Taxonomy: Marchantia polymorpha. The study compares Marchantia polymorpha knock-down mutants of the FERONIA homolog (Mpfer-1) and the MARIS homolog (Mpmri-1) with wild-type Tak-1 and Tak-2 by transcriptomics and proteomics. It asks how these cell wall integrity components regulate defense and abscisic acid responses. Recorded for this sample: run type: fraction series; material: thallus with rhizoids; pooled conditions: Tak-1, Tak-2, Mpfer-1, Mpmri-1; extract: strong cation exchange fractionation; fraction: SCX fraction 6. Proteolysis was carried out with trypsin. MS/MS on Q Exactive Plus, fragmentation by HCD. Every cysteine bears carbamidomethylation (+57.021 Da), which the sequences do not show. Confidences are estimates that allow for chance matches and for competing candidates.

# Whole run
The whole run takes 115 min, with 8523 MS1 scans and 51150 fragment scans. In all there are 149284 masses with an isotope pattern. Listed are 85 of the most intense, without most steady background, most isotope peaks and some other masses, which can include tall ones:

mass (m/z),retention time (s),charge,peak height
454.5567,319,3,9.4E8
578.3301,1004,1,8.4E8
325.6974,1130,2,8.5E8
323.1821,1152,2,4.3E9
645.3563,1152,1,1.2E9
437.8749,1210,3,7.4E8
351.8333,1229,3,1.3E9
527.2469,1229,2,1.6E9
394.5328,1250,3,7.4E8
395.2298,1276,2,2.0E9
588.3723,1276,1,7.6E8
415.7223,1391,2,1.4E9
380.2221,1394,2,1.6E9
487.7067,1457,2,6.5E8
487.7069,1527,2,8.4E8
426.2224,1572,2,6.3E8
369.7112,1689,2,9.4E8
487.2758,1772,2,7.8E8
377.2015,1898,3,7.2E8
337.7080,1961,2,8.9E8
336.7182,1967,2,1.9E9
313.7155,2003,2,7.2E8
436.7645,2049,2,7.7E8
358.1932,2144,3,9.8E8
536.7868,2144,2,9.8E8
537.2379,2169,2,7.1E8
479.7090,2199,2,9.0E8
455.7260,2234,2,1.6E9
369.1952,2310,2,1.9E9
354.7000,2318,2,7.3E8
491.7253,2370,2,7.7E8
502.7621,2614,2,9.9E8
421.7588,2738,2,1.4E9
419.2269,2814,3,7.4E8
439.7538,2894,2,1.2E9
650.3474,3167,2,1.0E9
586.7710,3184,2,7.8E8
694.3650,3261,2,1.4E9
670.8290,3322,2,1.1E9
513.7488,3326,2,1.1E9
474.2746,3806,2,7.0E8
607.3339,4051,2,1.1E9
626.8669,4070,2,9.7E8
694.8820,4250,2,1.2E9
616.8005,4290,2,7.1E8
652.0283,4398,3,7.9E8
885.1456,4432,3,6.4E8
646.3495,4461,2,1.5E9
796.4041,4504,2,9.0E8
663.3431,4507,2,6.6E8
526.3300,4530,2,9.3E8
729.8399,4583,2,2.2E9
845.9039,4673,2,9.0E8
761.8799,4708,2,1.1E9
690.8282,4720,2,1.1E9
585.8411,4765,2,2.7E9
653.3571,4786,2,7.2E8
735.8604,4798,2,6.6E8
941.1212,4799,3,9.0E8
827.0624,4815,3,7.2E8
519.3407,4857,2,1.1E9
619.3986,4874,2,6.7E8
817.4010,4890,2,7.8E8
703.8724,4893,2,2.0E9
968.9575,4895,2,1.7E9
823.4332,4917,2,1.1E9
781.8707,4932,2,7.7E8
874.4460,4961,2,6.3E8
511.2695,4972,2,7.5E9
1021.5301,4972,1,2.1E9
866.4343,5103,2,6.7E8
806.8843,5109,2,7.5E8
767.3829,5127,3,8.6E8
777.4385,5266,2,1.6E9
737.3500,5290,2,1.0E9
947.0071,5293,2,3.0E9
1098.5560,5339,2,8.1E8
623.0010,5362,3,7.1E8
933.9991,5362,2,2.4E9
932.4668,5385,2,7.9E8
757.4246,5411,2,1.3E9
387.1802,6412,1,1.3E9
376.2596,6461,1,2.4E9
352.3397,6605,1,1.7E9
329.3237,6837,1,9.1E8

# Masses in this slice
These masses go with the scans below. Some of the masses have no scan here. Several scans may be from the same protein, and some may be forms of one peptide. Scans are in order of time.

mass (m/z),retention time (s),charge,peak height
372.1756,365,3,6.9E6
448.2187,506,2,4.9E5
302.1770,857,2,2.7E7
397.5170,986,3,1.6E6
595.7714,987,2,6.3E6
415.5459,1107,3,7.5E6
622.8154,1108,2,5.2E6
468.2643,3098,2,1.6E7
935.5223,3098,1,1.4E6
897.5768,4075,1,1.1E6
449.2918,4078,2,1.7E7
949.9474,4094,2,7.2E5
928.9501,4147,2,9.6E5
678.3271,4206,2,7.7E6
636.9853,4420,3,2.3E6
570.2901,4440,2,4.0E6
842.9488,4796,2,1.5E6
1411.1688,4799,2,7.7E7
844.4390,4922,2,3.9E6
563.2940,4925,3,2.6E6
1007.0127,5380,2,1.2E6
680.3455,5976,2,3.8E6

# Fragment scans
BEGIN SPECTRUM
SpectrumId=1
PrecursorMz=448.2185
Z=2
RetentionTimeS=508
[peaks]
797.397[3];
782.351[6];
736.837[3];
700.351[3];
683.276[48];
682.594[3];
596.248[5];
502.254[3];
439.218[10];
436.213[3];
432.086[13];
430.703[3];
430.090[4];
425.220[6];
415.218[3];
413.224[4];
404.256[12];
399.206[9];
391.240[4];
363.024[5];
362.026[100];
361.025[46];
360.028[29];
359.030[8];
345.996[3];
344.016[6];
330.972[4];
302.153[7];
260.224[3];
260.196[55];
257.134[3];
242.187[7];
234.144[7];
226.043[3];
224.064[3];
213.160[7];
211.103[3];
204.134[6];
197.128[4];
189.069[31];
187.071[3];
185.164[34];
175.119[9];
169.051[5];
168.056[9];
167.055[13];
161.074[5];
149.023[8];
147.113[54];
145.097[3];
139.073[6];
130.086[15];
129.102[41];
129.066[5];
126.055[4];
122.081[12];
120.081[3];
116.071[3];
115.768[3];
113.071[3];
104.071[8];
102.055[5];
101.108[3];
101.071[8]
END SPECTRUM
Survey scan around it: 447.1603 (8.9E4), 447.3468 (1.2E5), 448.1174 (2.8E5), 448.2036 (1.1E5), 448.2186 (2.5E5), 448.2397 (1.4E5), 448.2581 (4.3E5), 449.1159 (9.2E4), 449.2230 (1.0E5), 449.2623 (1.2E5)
Fragment annotation: 175.119 [y1] | 436.213 [y4] | 596.248 [y5] | 683.276 [y6] | 782.351 [y7] | 213.160 [b2] | 185.164 [a2] | 439.218 [prec-H2O^2+]
Suggested sequence: LVSCSSSR
Probability: 80%
From: Misato Segment II tubulin-like domain-containing protein (AXG93_4620s1330, A0A176VWX7), if the peptide is right

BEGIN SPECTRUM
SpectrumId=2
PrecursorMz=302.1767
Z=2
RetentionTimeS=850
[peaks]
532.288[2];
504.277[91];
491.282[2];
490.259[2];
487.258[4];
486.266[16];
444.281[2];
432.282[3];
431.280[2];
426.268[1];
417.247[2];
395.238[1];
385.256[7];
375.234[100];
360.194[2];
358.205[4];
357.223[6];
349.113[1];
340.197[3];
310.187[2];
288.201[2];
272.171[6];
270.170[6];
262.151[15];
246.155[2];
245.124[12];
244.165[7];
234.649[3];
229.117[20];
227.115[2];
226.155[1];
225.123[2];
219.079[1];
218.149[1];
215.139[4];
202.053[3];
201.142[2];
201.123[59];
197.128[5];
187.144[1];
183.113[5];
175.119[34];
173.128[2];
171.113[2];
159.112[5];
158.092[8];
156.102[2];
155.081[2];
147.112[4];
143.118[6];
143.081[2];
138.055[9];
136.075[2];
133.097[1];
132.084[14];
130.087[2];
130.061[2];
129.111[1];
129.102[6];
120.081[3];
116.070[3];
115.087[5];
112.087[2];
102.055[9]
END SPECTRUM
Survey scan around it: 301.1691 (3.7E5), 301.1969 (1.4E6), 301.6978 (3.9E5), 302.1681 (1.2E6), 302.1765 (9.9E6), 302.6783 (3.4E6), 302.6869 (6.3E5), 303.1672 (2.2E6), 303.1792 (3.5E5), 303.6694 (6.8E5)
Fragment annotation: no assignments
Suggested sequence: unassigned

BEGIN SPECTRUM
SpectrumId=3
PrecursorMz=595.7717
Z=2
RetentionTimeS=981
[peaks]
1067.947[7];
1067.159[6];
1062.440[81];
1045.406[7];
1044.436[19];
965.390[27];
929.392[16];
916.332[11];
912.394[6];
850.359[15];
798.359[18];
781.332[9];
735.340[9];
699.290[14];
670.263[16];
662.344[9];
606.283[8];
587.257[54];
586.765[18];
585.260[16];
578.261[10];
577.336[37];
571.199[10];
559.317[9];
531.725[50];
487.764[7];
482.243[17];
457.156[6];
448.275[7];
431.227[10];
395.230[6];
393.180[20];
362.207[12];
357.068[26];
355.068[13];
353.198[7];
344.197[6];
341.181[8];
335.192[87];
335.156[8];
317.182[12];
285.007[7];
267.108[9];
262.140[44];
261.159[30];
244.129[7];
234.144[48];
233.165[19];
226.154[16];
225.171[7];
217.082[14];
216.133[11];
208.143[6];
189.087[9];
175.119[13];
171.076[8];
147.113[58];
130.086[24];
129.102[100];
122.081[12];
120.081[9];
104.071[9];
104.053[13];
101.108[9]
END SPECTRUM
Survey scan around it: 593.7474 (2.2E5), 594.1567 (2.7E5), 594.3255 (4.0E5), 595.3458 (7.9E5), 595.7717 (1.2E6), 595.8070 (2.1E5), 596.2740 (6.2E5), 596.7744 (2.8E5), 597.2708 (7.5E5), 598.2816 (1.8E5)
Fragment annotation: 147.113 [y1] | 262.140 [y2] | 393.180 [y3] | 606.283 [y5] | 735.340 [y6] | 850.359 [y7] | 965.390 [y8] | 1062.440 [y9] | 531.725 [y9^2+] | 226.154 [b2] | 341.181 [b3] | 585.260 [b5] | 699.290 [b6] | 798.359 [b7] | 929.392 [b8] | 1044.436 [b9] | 129.102 [y1-H2O] | 130.086 [y1-NH3] | 244.129 [y2-H2O] | 1045.406 [y9-NH3] | 208.143 [b2-H2O] | 781.332 [b7-NH3] | 101.108 [a1] | 586.765 [prec-H2O^2+] | 587.257 [prec-NH3^2+] | 457.156 [internal-PDDE] | 571.199 [internal-PDDEN] | 670.263 [internal-PDDENV] | 104.053 [imm(M)]
Suggested sequence: KPDDENVMDK
Probability: 99%
From: Uncharacterized protein (AXG93_2884s1230, A0A176WKQ9)

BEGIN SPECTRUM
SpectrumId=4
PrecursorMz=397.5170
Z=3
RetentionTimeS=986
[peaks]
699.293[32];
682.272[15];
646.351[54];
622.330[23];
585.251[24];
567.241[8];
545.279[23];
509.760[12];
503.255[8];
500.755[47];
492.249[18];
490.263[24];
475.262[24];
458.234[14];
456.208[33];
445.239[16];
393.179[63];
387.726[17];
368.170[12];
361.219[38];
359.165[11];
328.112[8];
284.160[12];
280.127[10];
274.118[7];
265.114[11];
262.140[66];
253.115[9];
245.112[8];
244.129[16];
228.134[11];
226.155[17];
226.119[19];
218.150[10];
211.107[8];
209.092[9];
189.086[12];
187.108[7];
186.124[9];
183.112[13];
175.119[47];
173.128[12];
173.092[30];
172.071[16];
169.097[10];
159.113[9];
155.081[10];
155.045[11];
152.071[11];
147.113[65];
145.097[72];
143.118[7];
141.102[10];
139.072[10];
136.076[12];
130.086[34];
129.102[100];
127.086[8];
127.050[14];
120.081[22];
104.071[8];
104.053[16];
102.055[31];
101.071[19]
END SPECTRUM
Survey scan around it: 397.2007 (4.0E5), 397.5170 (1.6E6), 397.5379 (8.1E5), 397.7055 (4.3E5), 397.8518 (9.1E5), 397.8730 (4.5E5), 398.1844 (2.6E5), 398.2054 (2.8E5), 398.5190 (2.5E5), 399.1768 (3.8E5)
Same neutral mass as scan 3, at another charge and at about the same time. Recurring here: that scan's b2, b5, b6, y1, y2 and y3.
Fragment annotation: 147.113 [y1] | 262.140 [y2] | 393.179 [y3] | 492.249 [y4] | 368.170 [y6^2+] | 226.155 [b2] | 456.208 [b4] | 585.251 [b5] | 699.293 [b6] | 129.102 [y1-H2O] | 130.086 [y1-NH3] | 244.129 [y2-H2O] | 245.112 [y2-NH3] | 359.165 [y6-H2O^2+] | 567.241 [b5-H2O] | 682.272 [b6-NH3] | 328.112 [internal-PDD] | 102.055 [imm(E)] | 104.053 [imm(M)]
Suggested sequence: KPDDENVMDK
Probability: 99%
From: Uncharacterized protein (AXG93_2884s1230, A0A176WKQ9)

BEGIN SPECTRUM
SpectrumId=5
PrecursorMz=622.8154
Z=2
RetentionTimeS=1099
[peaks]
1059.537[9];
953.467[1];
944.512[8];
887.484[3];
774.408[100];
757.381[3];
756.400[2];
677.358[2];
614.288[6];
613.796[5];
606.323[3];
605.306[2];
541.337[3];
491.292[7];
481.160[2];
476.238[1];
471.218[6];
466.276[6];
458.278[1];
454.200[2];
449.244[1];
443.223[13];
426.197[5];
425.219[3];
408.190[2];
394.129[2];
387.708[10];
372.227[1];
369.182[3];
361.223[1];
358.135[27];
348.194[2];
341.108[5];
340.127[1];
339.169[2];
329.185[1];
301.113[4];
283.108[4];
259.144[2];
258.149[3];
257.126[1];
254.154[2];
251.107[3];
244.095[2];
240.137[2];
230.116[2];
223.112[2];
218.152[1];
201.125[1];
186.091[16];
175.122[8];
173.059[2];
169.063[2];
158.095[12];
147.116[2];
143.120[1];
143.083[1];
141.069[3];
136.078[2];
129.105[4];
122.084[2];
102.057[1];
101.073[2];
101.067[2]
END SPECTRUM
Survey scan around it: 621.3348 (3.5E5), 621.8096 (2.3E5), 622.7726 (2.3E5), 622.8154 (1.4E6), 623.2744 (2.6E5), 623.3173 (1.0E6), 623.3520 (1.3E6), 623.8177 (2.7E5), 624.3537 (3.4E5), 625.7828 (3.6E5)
Fragment annotation: 491.292 [y4] | 606.323 [y5] | 677.358 [y6] | 774.408 [y7] | 387.708 [y7^2+] | 887.484 [y8] | 944.512 [y9] | 1059.537 [y10] | 301.113 [b3] | 358.135 [b4] | 471.218 [b5] | 756.400 [y7-H2O] | 757.381 [y7-NH3] | 169.063 [b2-NH3] | 340.127 [b4-H2O] | 341.108 [b4-NH3] | 443.223 [a5]
Suggested sequence: NADGIPADSTKR
Probability: 99%
From: Uncharacterized protein (AXG93_2884s1230, A0A176WKQ9)

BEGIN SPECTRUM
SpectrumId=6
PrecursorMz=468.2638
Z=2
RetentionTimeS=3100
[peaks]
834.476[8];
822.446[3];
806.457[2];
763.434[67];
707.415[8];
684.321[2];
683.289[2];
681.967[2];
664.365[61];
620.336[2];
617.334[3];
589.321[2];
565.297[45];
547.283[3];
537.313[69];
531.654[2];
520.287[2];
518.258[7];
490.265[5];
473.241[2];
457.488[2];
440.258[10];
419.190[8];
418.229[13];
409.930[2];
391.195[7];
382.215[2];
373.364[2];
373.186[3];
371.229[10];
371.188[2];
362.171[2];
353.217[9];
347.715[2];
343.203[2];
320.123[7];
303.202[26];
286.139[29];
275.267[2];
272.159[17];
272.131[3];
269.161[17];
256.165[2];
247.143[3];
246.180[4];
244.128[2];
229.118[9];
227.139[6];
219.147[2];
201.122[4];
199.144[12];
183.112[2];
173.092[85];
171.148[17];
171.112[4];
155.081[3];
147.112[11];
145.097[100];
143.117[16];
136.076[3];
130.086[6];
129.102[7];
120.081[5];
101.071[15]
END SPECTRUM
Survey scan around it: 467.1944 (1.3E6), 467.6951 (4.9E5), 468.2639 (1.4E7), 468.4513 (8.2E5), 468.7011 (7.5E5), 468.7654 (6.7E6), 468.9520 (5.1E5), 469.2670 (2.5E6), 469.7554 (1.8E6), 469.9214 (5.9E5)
Fragment annotation: 147.112 [y1] | 246.180 [y2] | 303.202 [y3] | 418.229 [y4] | 565.297 [y5] | 664.365 [y6] | 763.434 [y7] | 834.476 [y8] | 173.092 [b2] | 272.159 [b3] | 371.229 [b4] | 129.102 [y1-H2O] | 130.086 [y1-NH3] | 547.283 [y5-H2O] | 155.081 [b2-H2O] | 353.217 [b4-H2O] | 145.097 [a2] | 143.117 [internal-AV-CO] | 171.112 [internal-AV] | 171.148 [internal-VV-CO] | 199.144 [internal-VV] | 219.147 [internal-VF-CO] | 247.143 [internal-VF] | 320.123 [internal-FDG] | 362.171 [internal-VFD] | 419.190 [internal-VFDG] | 120.081 [imm(F)]
Suggested sequence: TAVVFDGVK
Probability: 99%
From: Uncharacterized protein (AXG93_2884s1230, A0A176WKQ9)
Likely also present: LDGIPPAPR/2 at m/z 468.27, with 229.118 [b2] | 286.139 [b3] | 440.258 [y4] | 537.313 [y5] | 707.415 [y7] | 822.446 [y8]

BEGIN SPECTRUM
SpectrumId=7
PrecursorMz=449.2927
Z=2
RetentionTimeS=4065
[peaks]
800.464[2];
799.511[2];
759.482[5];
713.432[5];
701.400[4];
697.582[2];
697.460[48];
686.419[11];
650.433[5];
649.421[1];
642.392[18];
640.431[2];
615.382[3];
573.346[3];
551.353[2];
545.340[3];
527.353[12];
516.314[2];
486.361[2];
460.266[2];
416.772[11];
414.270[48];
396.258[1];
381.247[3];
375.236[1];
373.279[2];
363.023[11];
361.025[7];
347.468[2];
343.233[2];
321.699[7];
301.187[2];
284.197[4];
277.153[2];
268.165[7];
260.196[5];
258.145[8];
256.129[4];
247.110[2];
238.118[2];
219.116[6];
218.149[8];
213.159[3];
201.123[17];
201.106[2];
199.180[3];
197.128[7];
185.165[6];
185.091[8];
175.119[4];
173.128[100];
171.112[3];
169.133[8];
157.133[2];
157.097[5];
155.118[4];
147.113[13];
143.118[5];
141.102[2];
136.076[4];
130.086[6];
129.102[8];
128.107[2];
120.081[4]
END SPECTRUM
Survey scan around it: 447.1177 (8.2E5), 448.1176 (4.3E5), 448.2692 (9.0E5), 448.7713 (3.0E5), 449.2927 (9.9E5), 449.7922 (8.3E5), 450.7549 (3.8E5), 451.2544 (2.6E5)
Fragment annotation: 147.113 [y1] | 218.149 [y2] | 414.270 [y4] | 527.353 [y5] | 697.460 [y7] | 201.123 [b2] | 258.145 [b3] | 129.102 [y1-H2O] | 130.086 [y1-NH3] | 396.258 [y4-H2O] | 173.128 [a2] | 143.118 [internal-LG-CO] | 169.133 [internal-PV-CO] | 171.112 [internal-LG] | 197.128 [internal-PV] | 268.165 [internal-PVA] | 284.197 [internal-LGI] | 381.247 [internal-GIIP]
Suggested sequence: SLGIIPVAK
Probability: 99%
From: NAD-dependent epimerase/dehydratase domain-containing protein (Mp_4g21460, A0AAF6BCB1)

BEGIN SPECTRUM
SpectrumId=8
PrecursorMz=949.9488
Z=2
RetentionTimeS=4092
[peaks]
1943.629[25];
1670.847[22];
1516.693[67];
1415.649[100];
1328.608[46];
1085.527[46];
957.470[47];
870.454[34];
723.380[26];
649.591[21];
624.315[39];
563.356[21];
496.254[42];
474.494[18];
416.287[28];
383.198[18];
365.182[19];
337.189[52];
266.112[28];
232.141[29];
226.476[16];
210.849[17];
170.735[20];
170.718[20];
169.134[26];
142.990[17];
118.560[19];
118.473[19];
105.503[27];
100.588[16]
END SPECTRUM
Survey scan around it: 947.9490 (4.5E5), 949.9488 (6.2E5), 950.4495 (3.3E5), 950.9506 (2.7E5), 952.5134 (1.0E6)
Fragment annotation: 232.141 [y2] | 496.254 [y4] | 624.315 [y5] | 723.380 [y6] | 870.454 [y7] | 957.470 [y8] | 1085.527 [y9] | 1328.608 [y11] | 1415.649 [y12] | 1516.693 [y13] | 383.198 [b4] | 266.112 [b3-H2O] | 365.182 [b4-H2O]
Suggested sequence: EGPVTSNEQSFVQTYGR
Probability: 99%
From: Serine/threonine-protein kinase TOR (Mp_6g14650, A0AAF6BS20)

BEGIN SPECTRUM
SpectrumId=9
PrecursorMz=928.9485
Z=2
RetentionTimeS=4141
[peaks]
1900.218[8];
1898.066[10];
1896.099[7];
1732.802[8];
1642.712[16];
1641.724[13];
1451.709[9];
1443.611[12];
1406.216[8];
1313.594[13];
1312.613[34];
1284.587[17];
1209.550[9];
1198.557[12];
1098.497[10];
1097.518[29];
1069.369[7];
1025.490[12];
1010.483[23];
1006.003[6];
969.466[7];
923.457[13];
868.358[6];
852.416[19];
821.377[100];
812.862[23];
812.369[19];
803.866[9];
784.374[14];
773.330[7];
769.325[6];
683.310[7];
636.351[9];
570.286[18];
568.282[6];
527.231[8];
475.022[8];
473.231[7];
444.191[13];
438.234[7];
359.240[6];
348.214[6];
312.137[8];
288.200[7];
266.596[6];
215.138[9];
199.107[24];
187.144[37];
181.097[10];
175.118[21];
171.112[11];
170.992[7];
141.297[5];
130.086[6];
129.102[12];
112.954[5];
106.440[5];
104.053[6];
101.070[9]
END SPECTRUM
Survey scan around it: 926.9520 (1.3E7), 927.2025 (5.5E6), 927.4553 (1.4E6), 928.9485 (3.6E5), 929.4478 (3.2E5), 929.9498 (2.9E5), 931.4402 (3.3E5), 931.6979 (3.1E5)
Fragment annotation: 175.118 [y1] | 288.200 [y2] | 359.240 [y3] | 636.351 [y5] | 852.416 [y7] | 923.457 [y8] | 1010.483 [y9] | 1097.518 [y10] | 1198.557 [y11] | 1312.613 [y12] | 1641.724 [y15] | 821.377 [y15^2+] | 215.138 [b2] | 812.369 [y15-H2O^2+] | 812.862 [y15-NH3^2+] | 187.144 [a2] | 171.112 [internal-PT-CO] | 181.097 [internal-PT-H2O] | 199.107 [internal-PT] | 444.191 [internal-PTMN] | 104.053 [imm(M)]
Suggested sequence: TIPTMNTSSATDNYAIR as its M+1 isotope
Probability: 99%
From: Vacuolar protein 14 C-terminal Fig4-binding domain-containing protein (Mp_5g12640, A0AAF6BHN5)

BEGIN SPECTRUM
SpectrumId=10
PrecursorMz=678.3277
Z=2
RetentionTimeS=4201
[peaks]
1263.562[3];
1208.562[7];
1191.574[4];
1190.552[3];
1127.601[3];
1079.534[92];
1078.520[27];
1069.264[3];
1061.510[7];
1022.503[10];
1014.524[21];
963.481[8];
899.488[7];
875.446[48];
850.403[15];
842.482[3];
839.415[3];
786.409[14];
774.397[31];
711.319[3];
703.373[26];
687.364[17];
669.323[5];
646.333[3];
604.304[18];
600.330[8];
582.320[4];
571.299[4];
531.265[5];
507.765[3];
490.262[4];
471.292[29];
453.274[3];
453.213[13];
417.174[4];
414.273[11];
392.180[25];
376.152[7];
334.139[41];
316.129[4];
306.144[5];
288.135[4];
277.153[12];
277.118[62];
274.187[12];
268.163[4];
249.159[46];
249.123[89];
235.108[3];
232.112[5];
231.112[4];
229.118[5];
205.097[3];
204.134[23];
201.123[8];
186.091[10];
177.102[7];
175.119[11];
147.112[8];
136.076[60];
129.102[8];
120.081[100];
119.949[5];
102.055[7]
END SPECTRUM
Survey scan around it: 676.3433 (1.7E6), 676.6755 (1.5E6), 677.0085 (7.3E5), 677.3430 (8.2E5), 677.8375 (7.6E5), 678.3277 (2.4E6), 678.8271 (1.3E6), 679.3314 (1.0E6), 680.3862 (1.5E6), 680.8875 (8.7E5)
Fragment annotation: 147.112 [y1] | 204.134 [y2] | 414.273 [y4] | 471.292 [y5] | 600.330 [y6] | 687.364 [y7] | 774.397 [y8] | 875.446 [y9] | 1022.503 [y10] | 1079.534 [y11] | 277.118 [b2] | 334.139 [b3] | 129.102 [y1-H2O] | 582.320 [y6-H2O] | 531.265 [y11-H2O^2+] | 1190.552 [y12-H2O] | 316.129 [b3-H2O] | 249.123 [a2] | 306.144 [a3] | 669.323 [prec-H2O^2+] | 177.102 [internal-GF-CO] | 205.097 [internal-GF] | 268.163 [internal-GPL] | 102.055 [imm(E)] | 120.081 [imm(F)]
Suggested sequence: FEGFTSSEGPLGK
Probability: 99%
From: NAD-dependent epimerase/dehydratase domain-containing protein (Mp_4g21460, A0AAF6BCB1)

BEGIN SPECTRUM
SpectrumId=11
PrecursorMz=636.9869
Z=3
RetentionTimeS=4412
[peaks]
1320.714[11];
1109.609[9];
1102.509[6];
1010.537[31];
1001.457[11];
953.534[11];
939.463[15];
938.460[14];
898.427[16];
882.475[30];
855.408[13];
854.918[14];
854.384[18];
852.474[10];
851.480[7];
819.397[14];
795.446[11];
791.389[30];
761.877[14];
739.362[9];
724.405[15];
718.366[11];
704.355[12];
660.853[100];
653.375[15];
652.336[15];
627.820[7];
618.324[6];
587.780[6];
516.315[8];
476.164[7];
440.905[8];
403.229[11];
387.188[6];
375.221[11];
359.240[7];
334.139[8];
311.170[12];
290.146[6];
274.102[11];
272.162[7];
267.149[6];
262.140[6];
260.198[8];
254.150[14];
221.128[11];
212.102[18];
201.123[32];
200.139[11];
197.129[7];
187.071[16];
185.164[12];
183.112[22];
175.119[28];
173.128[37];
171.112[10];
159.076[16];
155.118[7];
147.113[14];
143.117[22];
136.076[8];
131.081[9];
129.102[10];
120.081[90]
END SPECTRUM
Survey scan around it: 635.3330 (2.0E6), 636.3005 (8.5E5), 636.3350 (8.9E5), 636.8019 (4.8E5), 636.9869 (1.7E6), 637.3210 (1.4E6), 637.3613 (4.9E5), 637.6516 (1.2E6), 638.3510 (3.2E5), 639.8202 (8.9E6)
Fragment annotation: 175.119 [y1] | 290.146 [y2] | 403.229 [y3] | 516.315 [y4] | 653.375 [y5] | 724.405 [y6] | 795.446 [y7] | 882.475 [y8] | 1010.537 [y9] | 1109.609 [y10] | 1320.714 [y12] | 660.853 [y12^2+] | 718.366 [y13^2+] | 761.877 [y14^2+] | 819.397 [y15^2+] | 854.918 [y16^2+] | 898.427 [y17^2+] | 201.123 [b2] | 272.162 [b3] | 387.188 [b4] | 652.336 [y12-NH3^2+] | 183.112 [b2-H2O] | 254.150 [b3-H2O] | 173.128 [a2] | 131.081 [internal-SA-CO] | 159.076 [internal-SA] | 187.071 [internal-AD] | 212.102 [internal-PN] | 274.102 [internal-SAD] | 311.170 [internal-PNV]
Suggested sequence: LSADSDPNVQSAAHLLDR
Probability: 99%
From: Vacuolar protein 14 C-terminal Fig4-binding domain-containing protein (Mp_5g12640, A0AAF6BHN5)

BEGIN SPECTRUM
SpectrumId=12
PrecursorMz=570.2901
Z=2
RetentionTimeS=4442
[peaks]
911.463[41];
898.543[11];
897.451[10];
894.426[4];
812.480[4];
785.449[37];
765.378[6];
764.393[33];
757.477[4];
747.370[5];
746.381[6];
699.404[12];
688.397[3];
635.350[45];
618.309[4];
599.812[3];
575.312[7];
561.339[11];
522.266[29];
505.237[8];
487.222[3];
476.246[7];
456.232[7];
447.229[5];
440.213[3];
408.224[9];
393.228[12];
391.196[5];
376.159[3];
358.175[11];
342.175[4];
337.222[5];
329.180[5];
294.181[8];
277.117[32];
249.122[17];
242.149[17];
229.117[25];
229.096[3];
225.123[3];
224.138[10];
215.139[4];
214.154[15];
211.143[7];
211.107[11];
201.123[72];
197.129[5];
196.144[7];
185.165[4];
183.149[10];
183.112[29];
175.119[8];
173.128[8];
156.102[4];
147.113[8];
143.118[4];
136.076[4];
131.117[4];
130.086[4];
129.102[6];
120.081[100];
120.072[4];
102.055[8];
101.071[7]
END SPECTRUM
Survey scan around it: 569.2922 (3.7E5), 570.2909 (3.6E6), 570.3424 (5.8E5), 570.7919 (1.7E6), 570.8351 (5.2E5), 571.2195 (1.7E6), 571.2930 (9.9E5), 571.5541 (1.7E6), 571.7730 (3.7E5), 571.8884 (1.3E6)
Fragment annotation: 147.113 [y1] | 294.181 [y2] | 408.224 [y3] | 522.266 [y4] | 635.350 [y5] | 764.393 [y6] | 911.463 [y7] | 456.232 [y7^2+] | 229.117 [b2] | 618.309 [b5] | 129.102 [y1-H2O] | 130.086 [y1-NH3] | 391.196 [y3-NH3] | 746.381 [y6-H2O] | 747.370 [y6-NH3] | 894.426 [y7-NH3] | 447.229 [y7-H2O^2+] | 211.107 [b2-H2O] | 358.175 [b3-H2O] | 487.222 [b4-H2O] | 102.055 [a1] | 201.123 [a2] | 249.122 [internal-FE-CO] | 277.117 [internal-FE] | 342.175 [internal-INN] | 376.159 [internal-NNF] | 120.081 [imm(F)]
Suggested sequence: EVFEINNFK
Probability: 99%
From: Fatty acid desaturase domain-containing protein (AXG93_2278s1000, A0A176WI48)

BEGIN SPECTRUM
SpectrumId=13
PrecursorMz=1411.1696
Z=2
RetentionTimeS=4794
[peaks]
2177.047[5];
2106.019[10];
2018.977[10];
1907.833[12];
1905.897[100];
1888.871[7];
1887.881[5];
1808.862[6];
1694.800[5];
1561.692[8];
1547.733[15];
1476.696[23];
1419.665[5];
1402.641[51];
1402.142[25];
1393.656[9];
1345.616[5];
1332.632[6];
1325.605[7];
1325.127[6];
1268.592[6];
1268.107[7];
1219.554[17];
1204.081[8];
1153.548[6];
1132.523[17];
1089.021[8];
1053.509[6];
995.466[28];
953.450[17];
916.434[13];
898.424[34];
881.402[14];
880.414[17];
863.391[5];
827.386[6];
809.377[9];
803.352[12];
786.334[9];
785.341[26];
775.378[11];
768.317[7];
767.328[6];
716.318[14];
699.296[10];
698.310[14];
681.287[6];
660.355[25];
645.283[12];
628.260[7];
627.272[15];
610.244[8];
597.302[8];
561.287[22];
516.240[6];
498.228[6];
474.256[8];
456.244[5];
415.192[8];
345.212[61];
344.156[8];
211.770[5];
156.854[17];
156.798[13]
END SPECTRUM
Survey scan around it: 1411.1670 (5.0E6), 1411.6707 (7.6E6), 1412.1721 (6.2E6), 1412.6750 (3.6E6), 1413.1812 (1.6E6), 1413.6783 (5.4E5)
Fragment annotation: no assignments
Suggested sequence: unknown

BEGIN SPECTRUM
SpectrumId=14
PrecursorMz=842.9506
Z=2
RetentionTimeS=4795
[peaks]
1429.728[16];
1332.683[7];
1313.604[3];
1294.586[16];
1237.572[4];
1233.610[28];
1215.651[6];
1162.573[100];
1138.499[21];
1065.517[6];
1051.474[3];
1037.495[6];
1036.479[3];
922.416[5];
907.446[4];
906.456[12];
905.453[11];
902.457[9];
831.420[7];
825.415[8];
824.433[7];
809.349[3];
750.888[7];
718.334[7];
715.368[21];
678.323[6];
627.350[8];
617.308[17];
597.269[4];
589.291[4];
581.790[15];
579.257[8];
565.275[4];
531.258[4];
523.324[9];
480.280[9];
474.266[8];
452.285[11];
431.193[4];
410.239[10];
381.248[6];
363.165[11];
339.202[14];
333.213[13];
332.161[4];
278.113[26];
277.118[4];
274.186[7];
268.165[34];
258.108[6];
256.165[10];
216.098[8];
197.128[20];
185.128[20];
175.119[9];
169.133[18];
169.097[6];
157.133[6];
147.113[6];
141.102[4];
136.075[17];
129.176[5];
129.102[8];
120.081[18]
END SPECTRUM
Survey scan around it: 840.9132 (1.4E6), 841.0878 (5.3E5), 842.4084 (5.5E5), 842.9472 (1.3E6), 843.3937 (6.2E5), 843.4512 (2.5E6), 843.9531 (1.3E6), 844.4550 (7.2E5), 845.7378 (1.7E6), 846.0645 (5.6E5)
Fragment annotation: 175.119 [y1] | 274.186 [y2] | 474.266 [y4] | 589.291 [y5] | 718.334 [y6] | 831.420 [y7] | 902.457 [y8] | 1065.517 [y9] | 1162.573 [y10] | 581.790 [y10^2+] | 1233.610 [y11] | 617.308 [y11^2+] | 1332.683 [y12] | 1429.728 [y13] | 715.368 [y13^2+] | 750.888 [y14^2+] | 185.128 [b2] | 256.165 [b3] | 452.285 [b5] | 523.324 [b6] | 157.133 [a2] | 141.102 [internal-AP-CO] | 169.097 [internal-AP] | 169.133 [internal-PV-CO] | 197.128 [internal-PV] | 268.165 [internal-APV] | 332.161 [internal-APY] | 339.202 [internal-AAPV] | 136.075 [imm(Y)]
Suggested sequence: IAAPVAPYALEDAEVR
Probability: 99%
From: Fatty acid desaturase domain-containing protein (AXG93_2278s1000, A0A176WI48)

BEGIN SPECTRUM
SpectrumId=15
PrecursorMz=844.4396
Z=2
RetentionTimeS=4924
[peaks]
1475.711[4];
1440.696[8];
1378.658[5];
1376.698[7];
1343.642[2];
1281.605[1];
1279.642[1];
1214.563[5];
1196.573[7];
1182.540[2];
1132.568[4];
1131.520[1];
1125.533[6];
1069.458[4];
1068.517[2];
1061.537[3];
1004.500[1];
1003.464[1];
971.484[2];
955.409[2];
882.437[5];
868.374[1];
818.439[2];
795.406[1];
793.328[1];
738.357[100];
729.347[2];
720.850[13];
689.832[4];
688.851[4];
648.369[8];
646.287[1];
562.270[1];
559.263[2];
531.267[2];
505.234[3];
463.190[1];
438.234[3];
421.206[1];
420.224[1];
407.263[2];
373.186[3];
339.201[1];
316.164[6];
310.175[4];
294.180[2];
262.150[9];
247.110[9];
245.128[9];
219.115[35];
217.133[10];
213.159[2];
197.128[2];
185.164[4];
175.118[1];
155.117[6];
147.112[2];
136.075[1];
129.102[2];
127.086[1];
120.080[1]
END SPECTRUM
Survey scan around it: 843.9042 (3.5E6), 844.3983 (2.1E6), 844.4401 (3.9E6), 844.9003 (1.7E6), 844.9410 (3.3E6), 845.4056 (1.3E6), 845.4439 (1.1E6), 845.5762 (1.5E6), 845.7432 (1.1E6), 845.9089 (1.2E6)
Fragment annotation: 175.118 [y1] | 262.150 [y2] | 505.234 [y4] | 868.374 [y7] | 955.409 [y8] | 1069.458 [y9] | 1182.540 [y10] | 1281.605 [y11] | 1378.658 [y12] | 689.832 [y12^2+] | 1475.711 [y13] | 738.357 [y13^2+] | 213.159 [b2] | 407.263 [b4] | 729.347 [y13-H2O^2+] | 185.164 [a2] | 197.128 [internal-VP] | 294.180 [internal-VPP] | 120.080 [imm(F)]
Suggested sequence: IVPPVLNSFTDQDSR
Probability: 99%
From: Vacuolar protein 14 C-terminal Fig4-binding domain-containing protein (Mp_5g12640, A0AAF6BHN5)

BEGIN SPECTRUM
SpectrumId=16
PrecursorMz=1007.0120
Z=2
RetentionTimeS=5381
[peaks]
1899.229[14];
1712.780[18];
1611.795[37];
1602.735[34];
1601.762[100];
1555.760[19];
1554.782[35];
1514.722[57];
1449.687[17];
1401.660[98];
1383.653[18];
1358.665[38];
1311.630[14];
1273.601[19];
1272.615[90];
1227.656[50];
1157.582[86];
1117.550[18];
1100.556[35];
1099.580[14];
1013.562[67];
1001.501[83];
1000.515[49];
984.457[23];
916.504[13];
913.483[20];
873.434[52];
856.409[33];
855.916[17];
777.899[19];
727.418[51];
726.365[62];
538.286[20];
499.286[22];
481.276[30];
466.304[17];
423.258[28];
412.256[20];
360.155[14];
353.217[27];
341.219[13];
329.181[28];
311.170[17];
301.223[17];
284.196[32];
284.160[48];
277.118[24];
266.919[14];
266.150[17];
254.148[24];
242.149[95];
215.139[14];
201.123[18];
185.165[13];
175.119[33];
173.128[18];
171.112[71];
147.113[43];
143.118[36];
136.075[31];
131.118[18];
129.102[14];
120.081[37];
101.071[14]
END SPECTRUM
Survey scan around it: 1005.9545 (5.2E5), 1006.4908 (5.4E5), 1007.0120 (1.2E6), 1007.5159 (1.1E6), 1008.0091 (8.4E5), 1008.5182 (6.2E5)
Fragment annotation: 147.113 [y1] | 423.258 [y3] | 538.286 [y4] | 726.365 [y6] | 873.434 [y7] | 1001.501 [y8] | 1100.556 [y9] | 1157.582 [y10] | 1272.615 [y11] | 1401.660 [y12] | 1514.722 [y13] | 1601.762 [y14] | 171.112 [b2] | 284.196 [b3] | 412.256 [b4] | 499.286 [b5] | 129.102 [y1-H2O] | 856.409 [y7-NH3] | 984.457 [y8-NH3] | 1383.653 [y12-H2O] | 1712.780 [y15-NH3] | 481.276 [b5-H2O] | 143.118 [a2] | 173.128 [internal-SL-CO] | 201.123 [internal-SL] | 242.149 [internal-IQ] | 311.170 [internal-IQS-H2O] | 329.181 [internal-IQS] | 341.219 [internal-VIQ] | 101.071 [imm(Q)] | 120.081 [imm(F)] | 136.075 [imm(Y)]
Suggested sequence: AVIQSLEDGVQFSTDYLK
Probability: 99%
From: Misato Segment II tubulin-like domain-containing protein (AXG93_4620s1330, A0A176VWX7)

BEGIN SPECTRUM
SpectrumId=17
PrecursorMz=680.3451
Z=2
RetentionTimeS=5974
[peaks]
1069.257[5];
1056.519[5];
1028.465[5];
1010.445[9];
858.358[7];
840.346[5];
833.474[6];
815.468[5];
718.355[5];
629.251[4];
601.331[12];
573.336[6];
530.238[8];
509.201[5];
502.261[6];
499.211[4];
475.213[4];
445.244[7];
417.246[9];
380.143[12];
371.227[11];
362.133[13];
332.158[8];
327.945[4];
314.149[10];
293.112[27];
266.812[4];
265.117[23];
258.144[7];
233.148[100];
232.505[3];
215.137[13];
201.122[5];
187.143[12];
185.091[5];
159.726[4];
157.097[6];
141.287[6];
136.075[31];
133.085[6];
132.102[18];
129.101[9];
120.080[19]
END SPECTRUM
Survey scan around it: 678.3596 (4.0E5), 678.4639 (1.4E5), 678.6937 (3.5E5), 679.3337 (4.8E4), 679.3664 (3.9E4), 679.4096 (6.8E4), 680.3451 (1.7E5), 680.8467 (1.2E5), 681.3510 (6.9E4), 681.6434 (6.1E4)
Fragment annotation: 132.102 [y1] | 233.148 [y2] | 833.474 [y8] | 293.112 [b2] | 380.143 [b3] | 858.358 [b7] | 1028.465 [b9] | 215.137 [y2-H2O] | 371.227 [y4-H2O] | 815.468 [y8-H2O] | 362.133 [b3-H2O] | 509.201 [b4-H2O] | 840.346 [b7-H2O] | 265.117 [a2] | 129.101 [internal-GV-CO] | 157.097 [internal-GV] | 185.091 [internal-PS] | 201.122 [internal-VT] | 258.144 [internal-GVT] | 314.149 [internal-SFP-H2O] | 332.158 [internal-SFP] | 417.246 [internal-FLGV] | 445.244 [internal-PSFL] | 502.261 [internal-PSFLG] | 601.331 [internal-PSFLGV] | 120.080 [imm(F)] | 136.075 [imm(Y)]
Suggested sequence: YESFPSFLGVTL
Probability: 99%
From: NAD-dependent epimerase/dehydratase domain-containing protein (Mp_4g21460, A0AAF6BCB1)

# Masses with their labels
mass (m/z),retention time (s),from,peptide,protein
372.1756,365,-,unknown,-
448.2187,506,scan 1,LVSCSSSR (uncertain),"Misato Segment II tubulin-like domain-containing protein (A0A176VWX7), if the peptide is right"
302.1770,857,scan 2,unknown,-
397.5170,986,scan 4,KPDDENVMDK,Uncharacterized protein (A0A176WKQ9)
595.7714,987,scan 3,KPDDENVMDK,Uncharacterized protein (A0A176WKQ9)
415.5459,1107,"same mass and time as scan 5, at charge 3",NADGIPADSTKR,Uncharacterized protein (A0A176WKQ9)
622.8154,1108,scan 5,NADGIPADSTKR,Uncharacterized protein (A0A176WKQ9)
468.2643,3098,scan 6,TAVVFDGVK,Uncharacterized protein (A0A176WKQ9)
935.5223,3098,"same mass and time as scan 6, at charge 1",TAVVFDGVK,Uncharacterized protein (A0A176WKQ9)
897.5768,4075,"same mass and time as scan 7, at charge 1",SLGIIPVAK,NAD-dependent epimerase/dehydratase domain-containing protein (A0AAF6BCB1)
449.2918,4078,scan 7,SLGIIPVAK,NAD-dependent epimerase/dehydratase domain-containing protein (A0AAF6BCB1)
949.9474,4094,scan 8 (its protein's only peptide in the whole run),EGPVTSNEQSFVQTYGR,Serine/threonine-protein kinase TOR (A0AAF6BS20) (rests on one peptide)
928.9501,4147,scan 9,TIPTMNTSSATDNYAIR as its M+1 isotope,Vacuolar protein 14 C-terminal Fig4-binding domain-containing protein (A0AAF6BHN5)
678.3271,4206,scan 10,FEGFTSSEGPLGK,NAD-dependent epimerase/dehydratase domain-containing protein (A0AAF6BCB1)
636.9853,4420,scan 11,LSADSDPNVQSAAHLLDR,Vacuolar protein 14 C-terminal Fig4-binding domain-containing protein (A0AAF6BHN5)
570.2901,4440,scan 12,EVFEINNFK,Fatty acid desaturase domain-containing protein (A0A176WI48)
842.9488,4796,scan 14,IAAPVAPYALEDAEVR,Fatty acid desaturase domain-containing protein (A0A176WI48)
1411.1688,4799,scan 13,unknown,-
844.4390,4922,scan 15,IVPPVLNSFTDQDSR,Vacuolar protein 14 C-terminal Fig4-binding domain-containing protein (A0AAF6BHN5)
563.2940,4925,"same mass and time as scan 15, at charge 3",IVPPVLNSFTDQDSR,Vacuolar protein 14 C-terminal Fig4-binding domain-containing protein (A0AAF6BHN5)
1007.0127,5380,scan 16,AVIQSLEDGVQFSTDYLK,Misato Segment II tubulin-like domain-containing protein (A0A176VWX7)
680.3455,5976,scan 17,YESFPSFLGVTL,NAD-dependent epimerase/dehydratase domain-containing protein (A0AAF6BCB1)

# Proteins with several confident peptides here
- Scans 3, 4, 5 and 6: 3 peptides of Uncharacterized protein (AXG93_2884s1230, A0A176WKQ9). These scans cover residues 60-69, 130-138 and 166-177 of its 193 residues.
- Scans 7, 10 and 17: 3 peptides of NAD-dependent epimerase/dehydratase domain-containing protein (Mp_4g21460, A0AAF6BCB1). These scans cover residues 148-156, 329-341 and 358-369 of its 369 residues.
- Scans 9, 11 and 15: 3 peptides of Vacuolar protein 14 C-terminal Fig4-binding domain-containing protein (Mp_5g12640, A0AAF6BHN5). These scans cover residues 146-160, 194-211 and 661-677 of its 798 residues.
- Scans 12 and 14: 2 peptides of Fatty acid desaturase domain-containing protein (AXG93_2278s1000, A0A176WI48). These scans cover residues 83-98 and 130-138 of its 461 residues.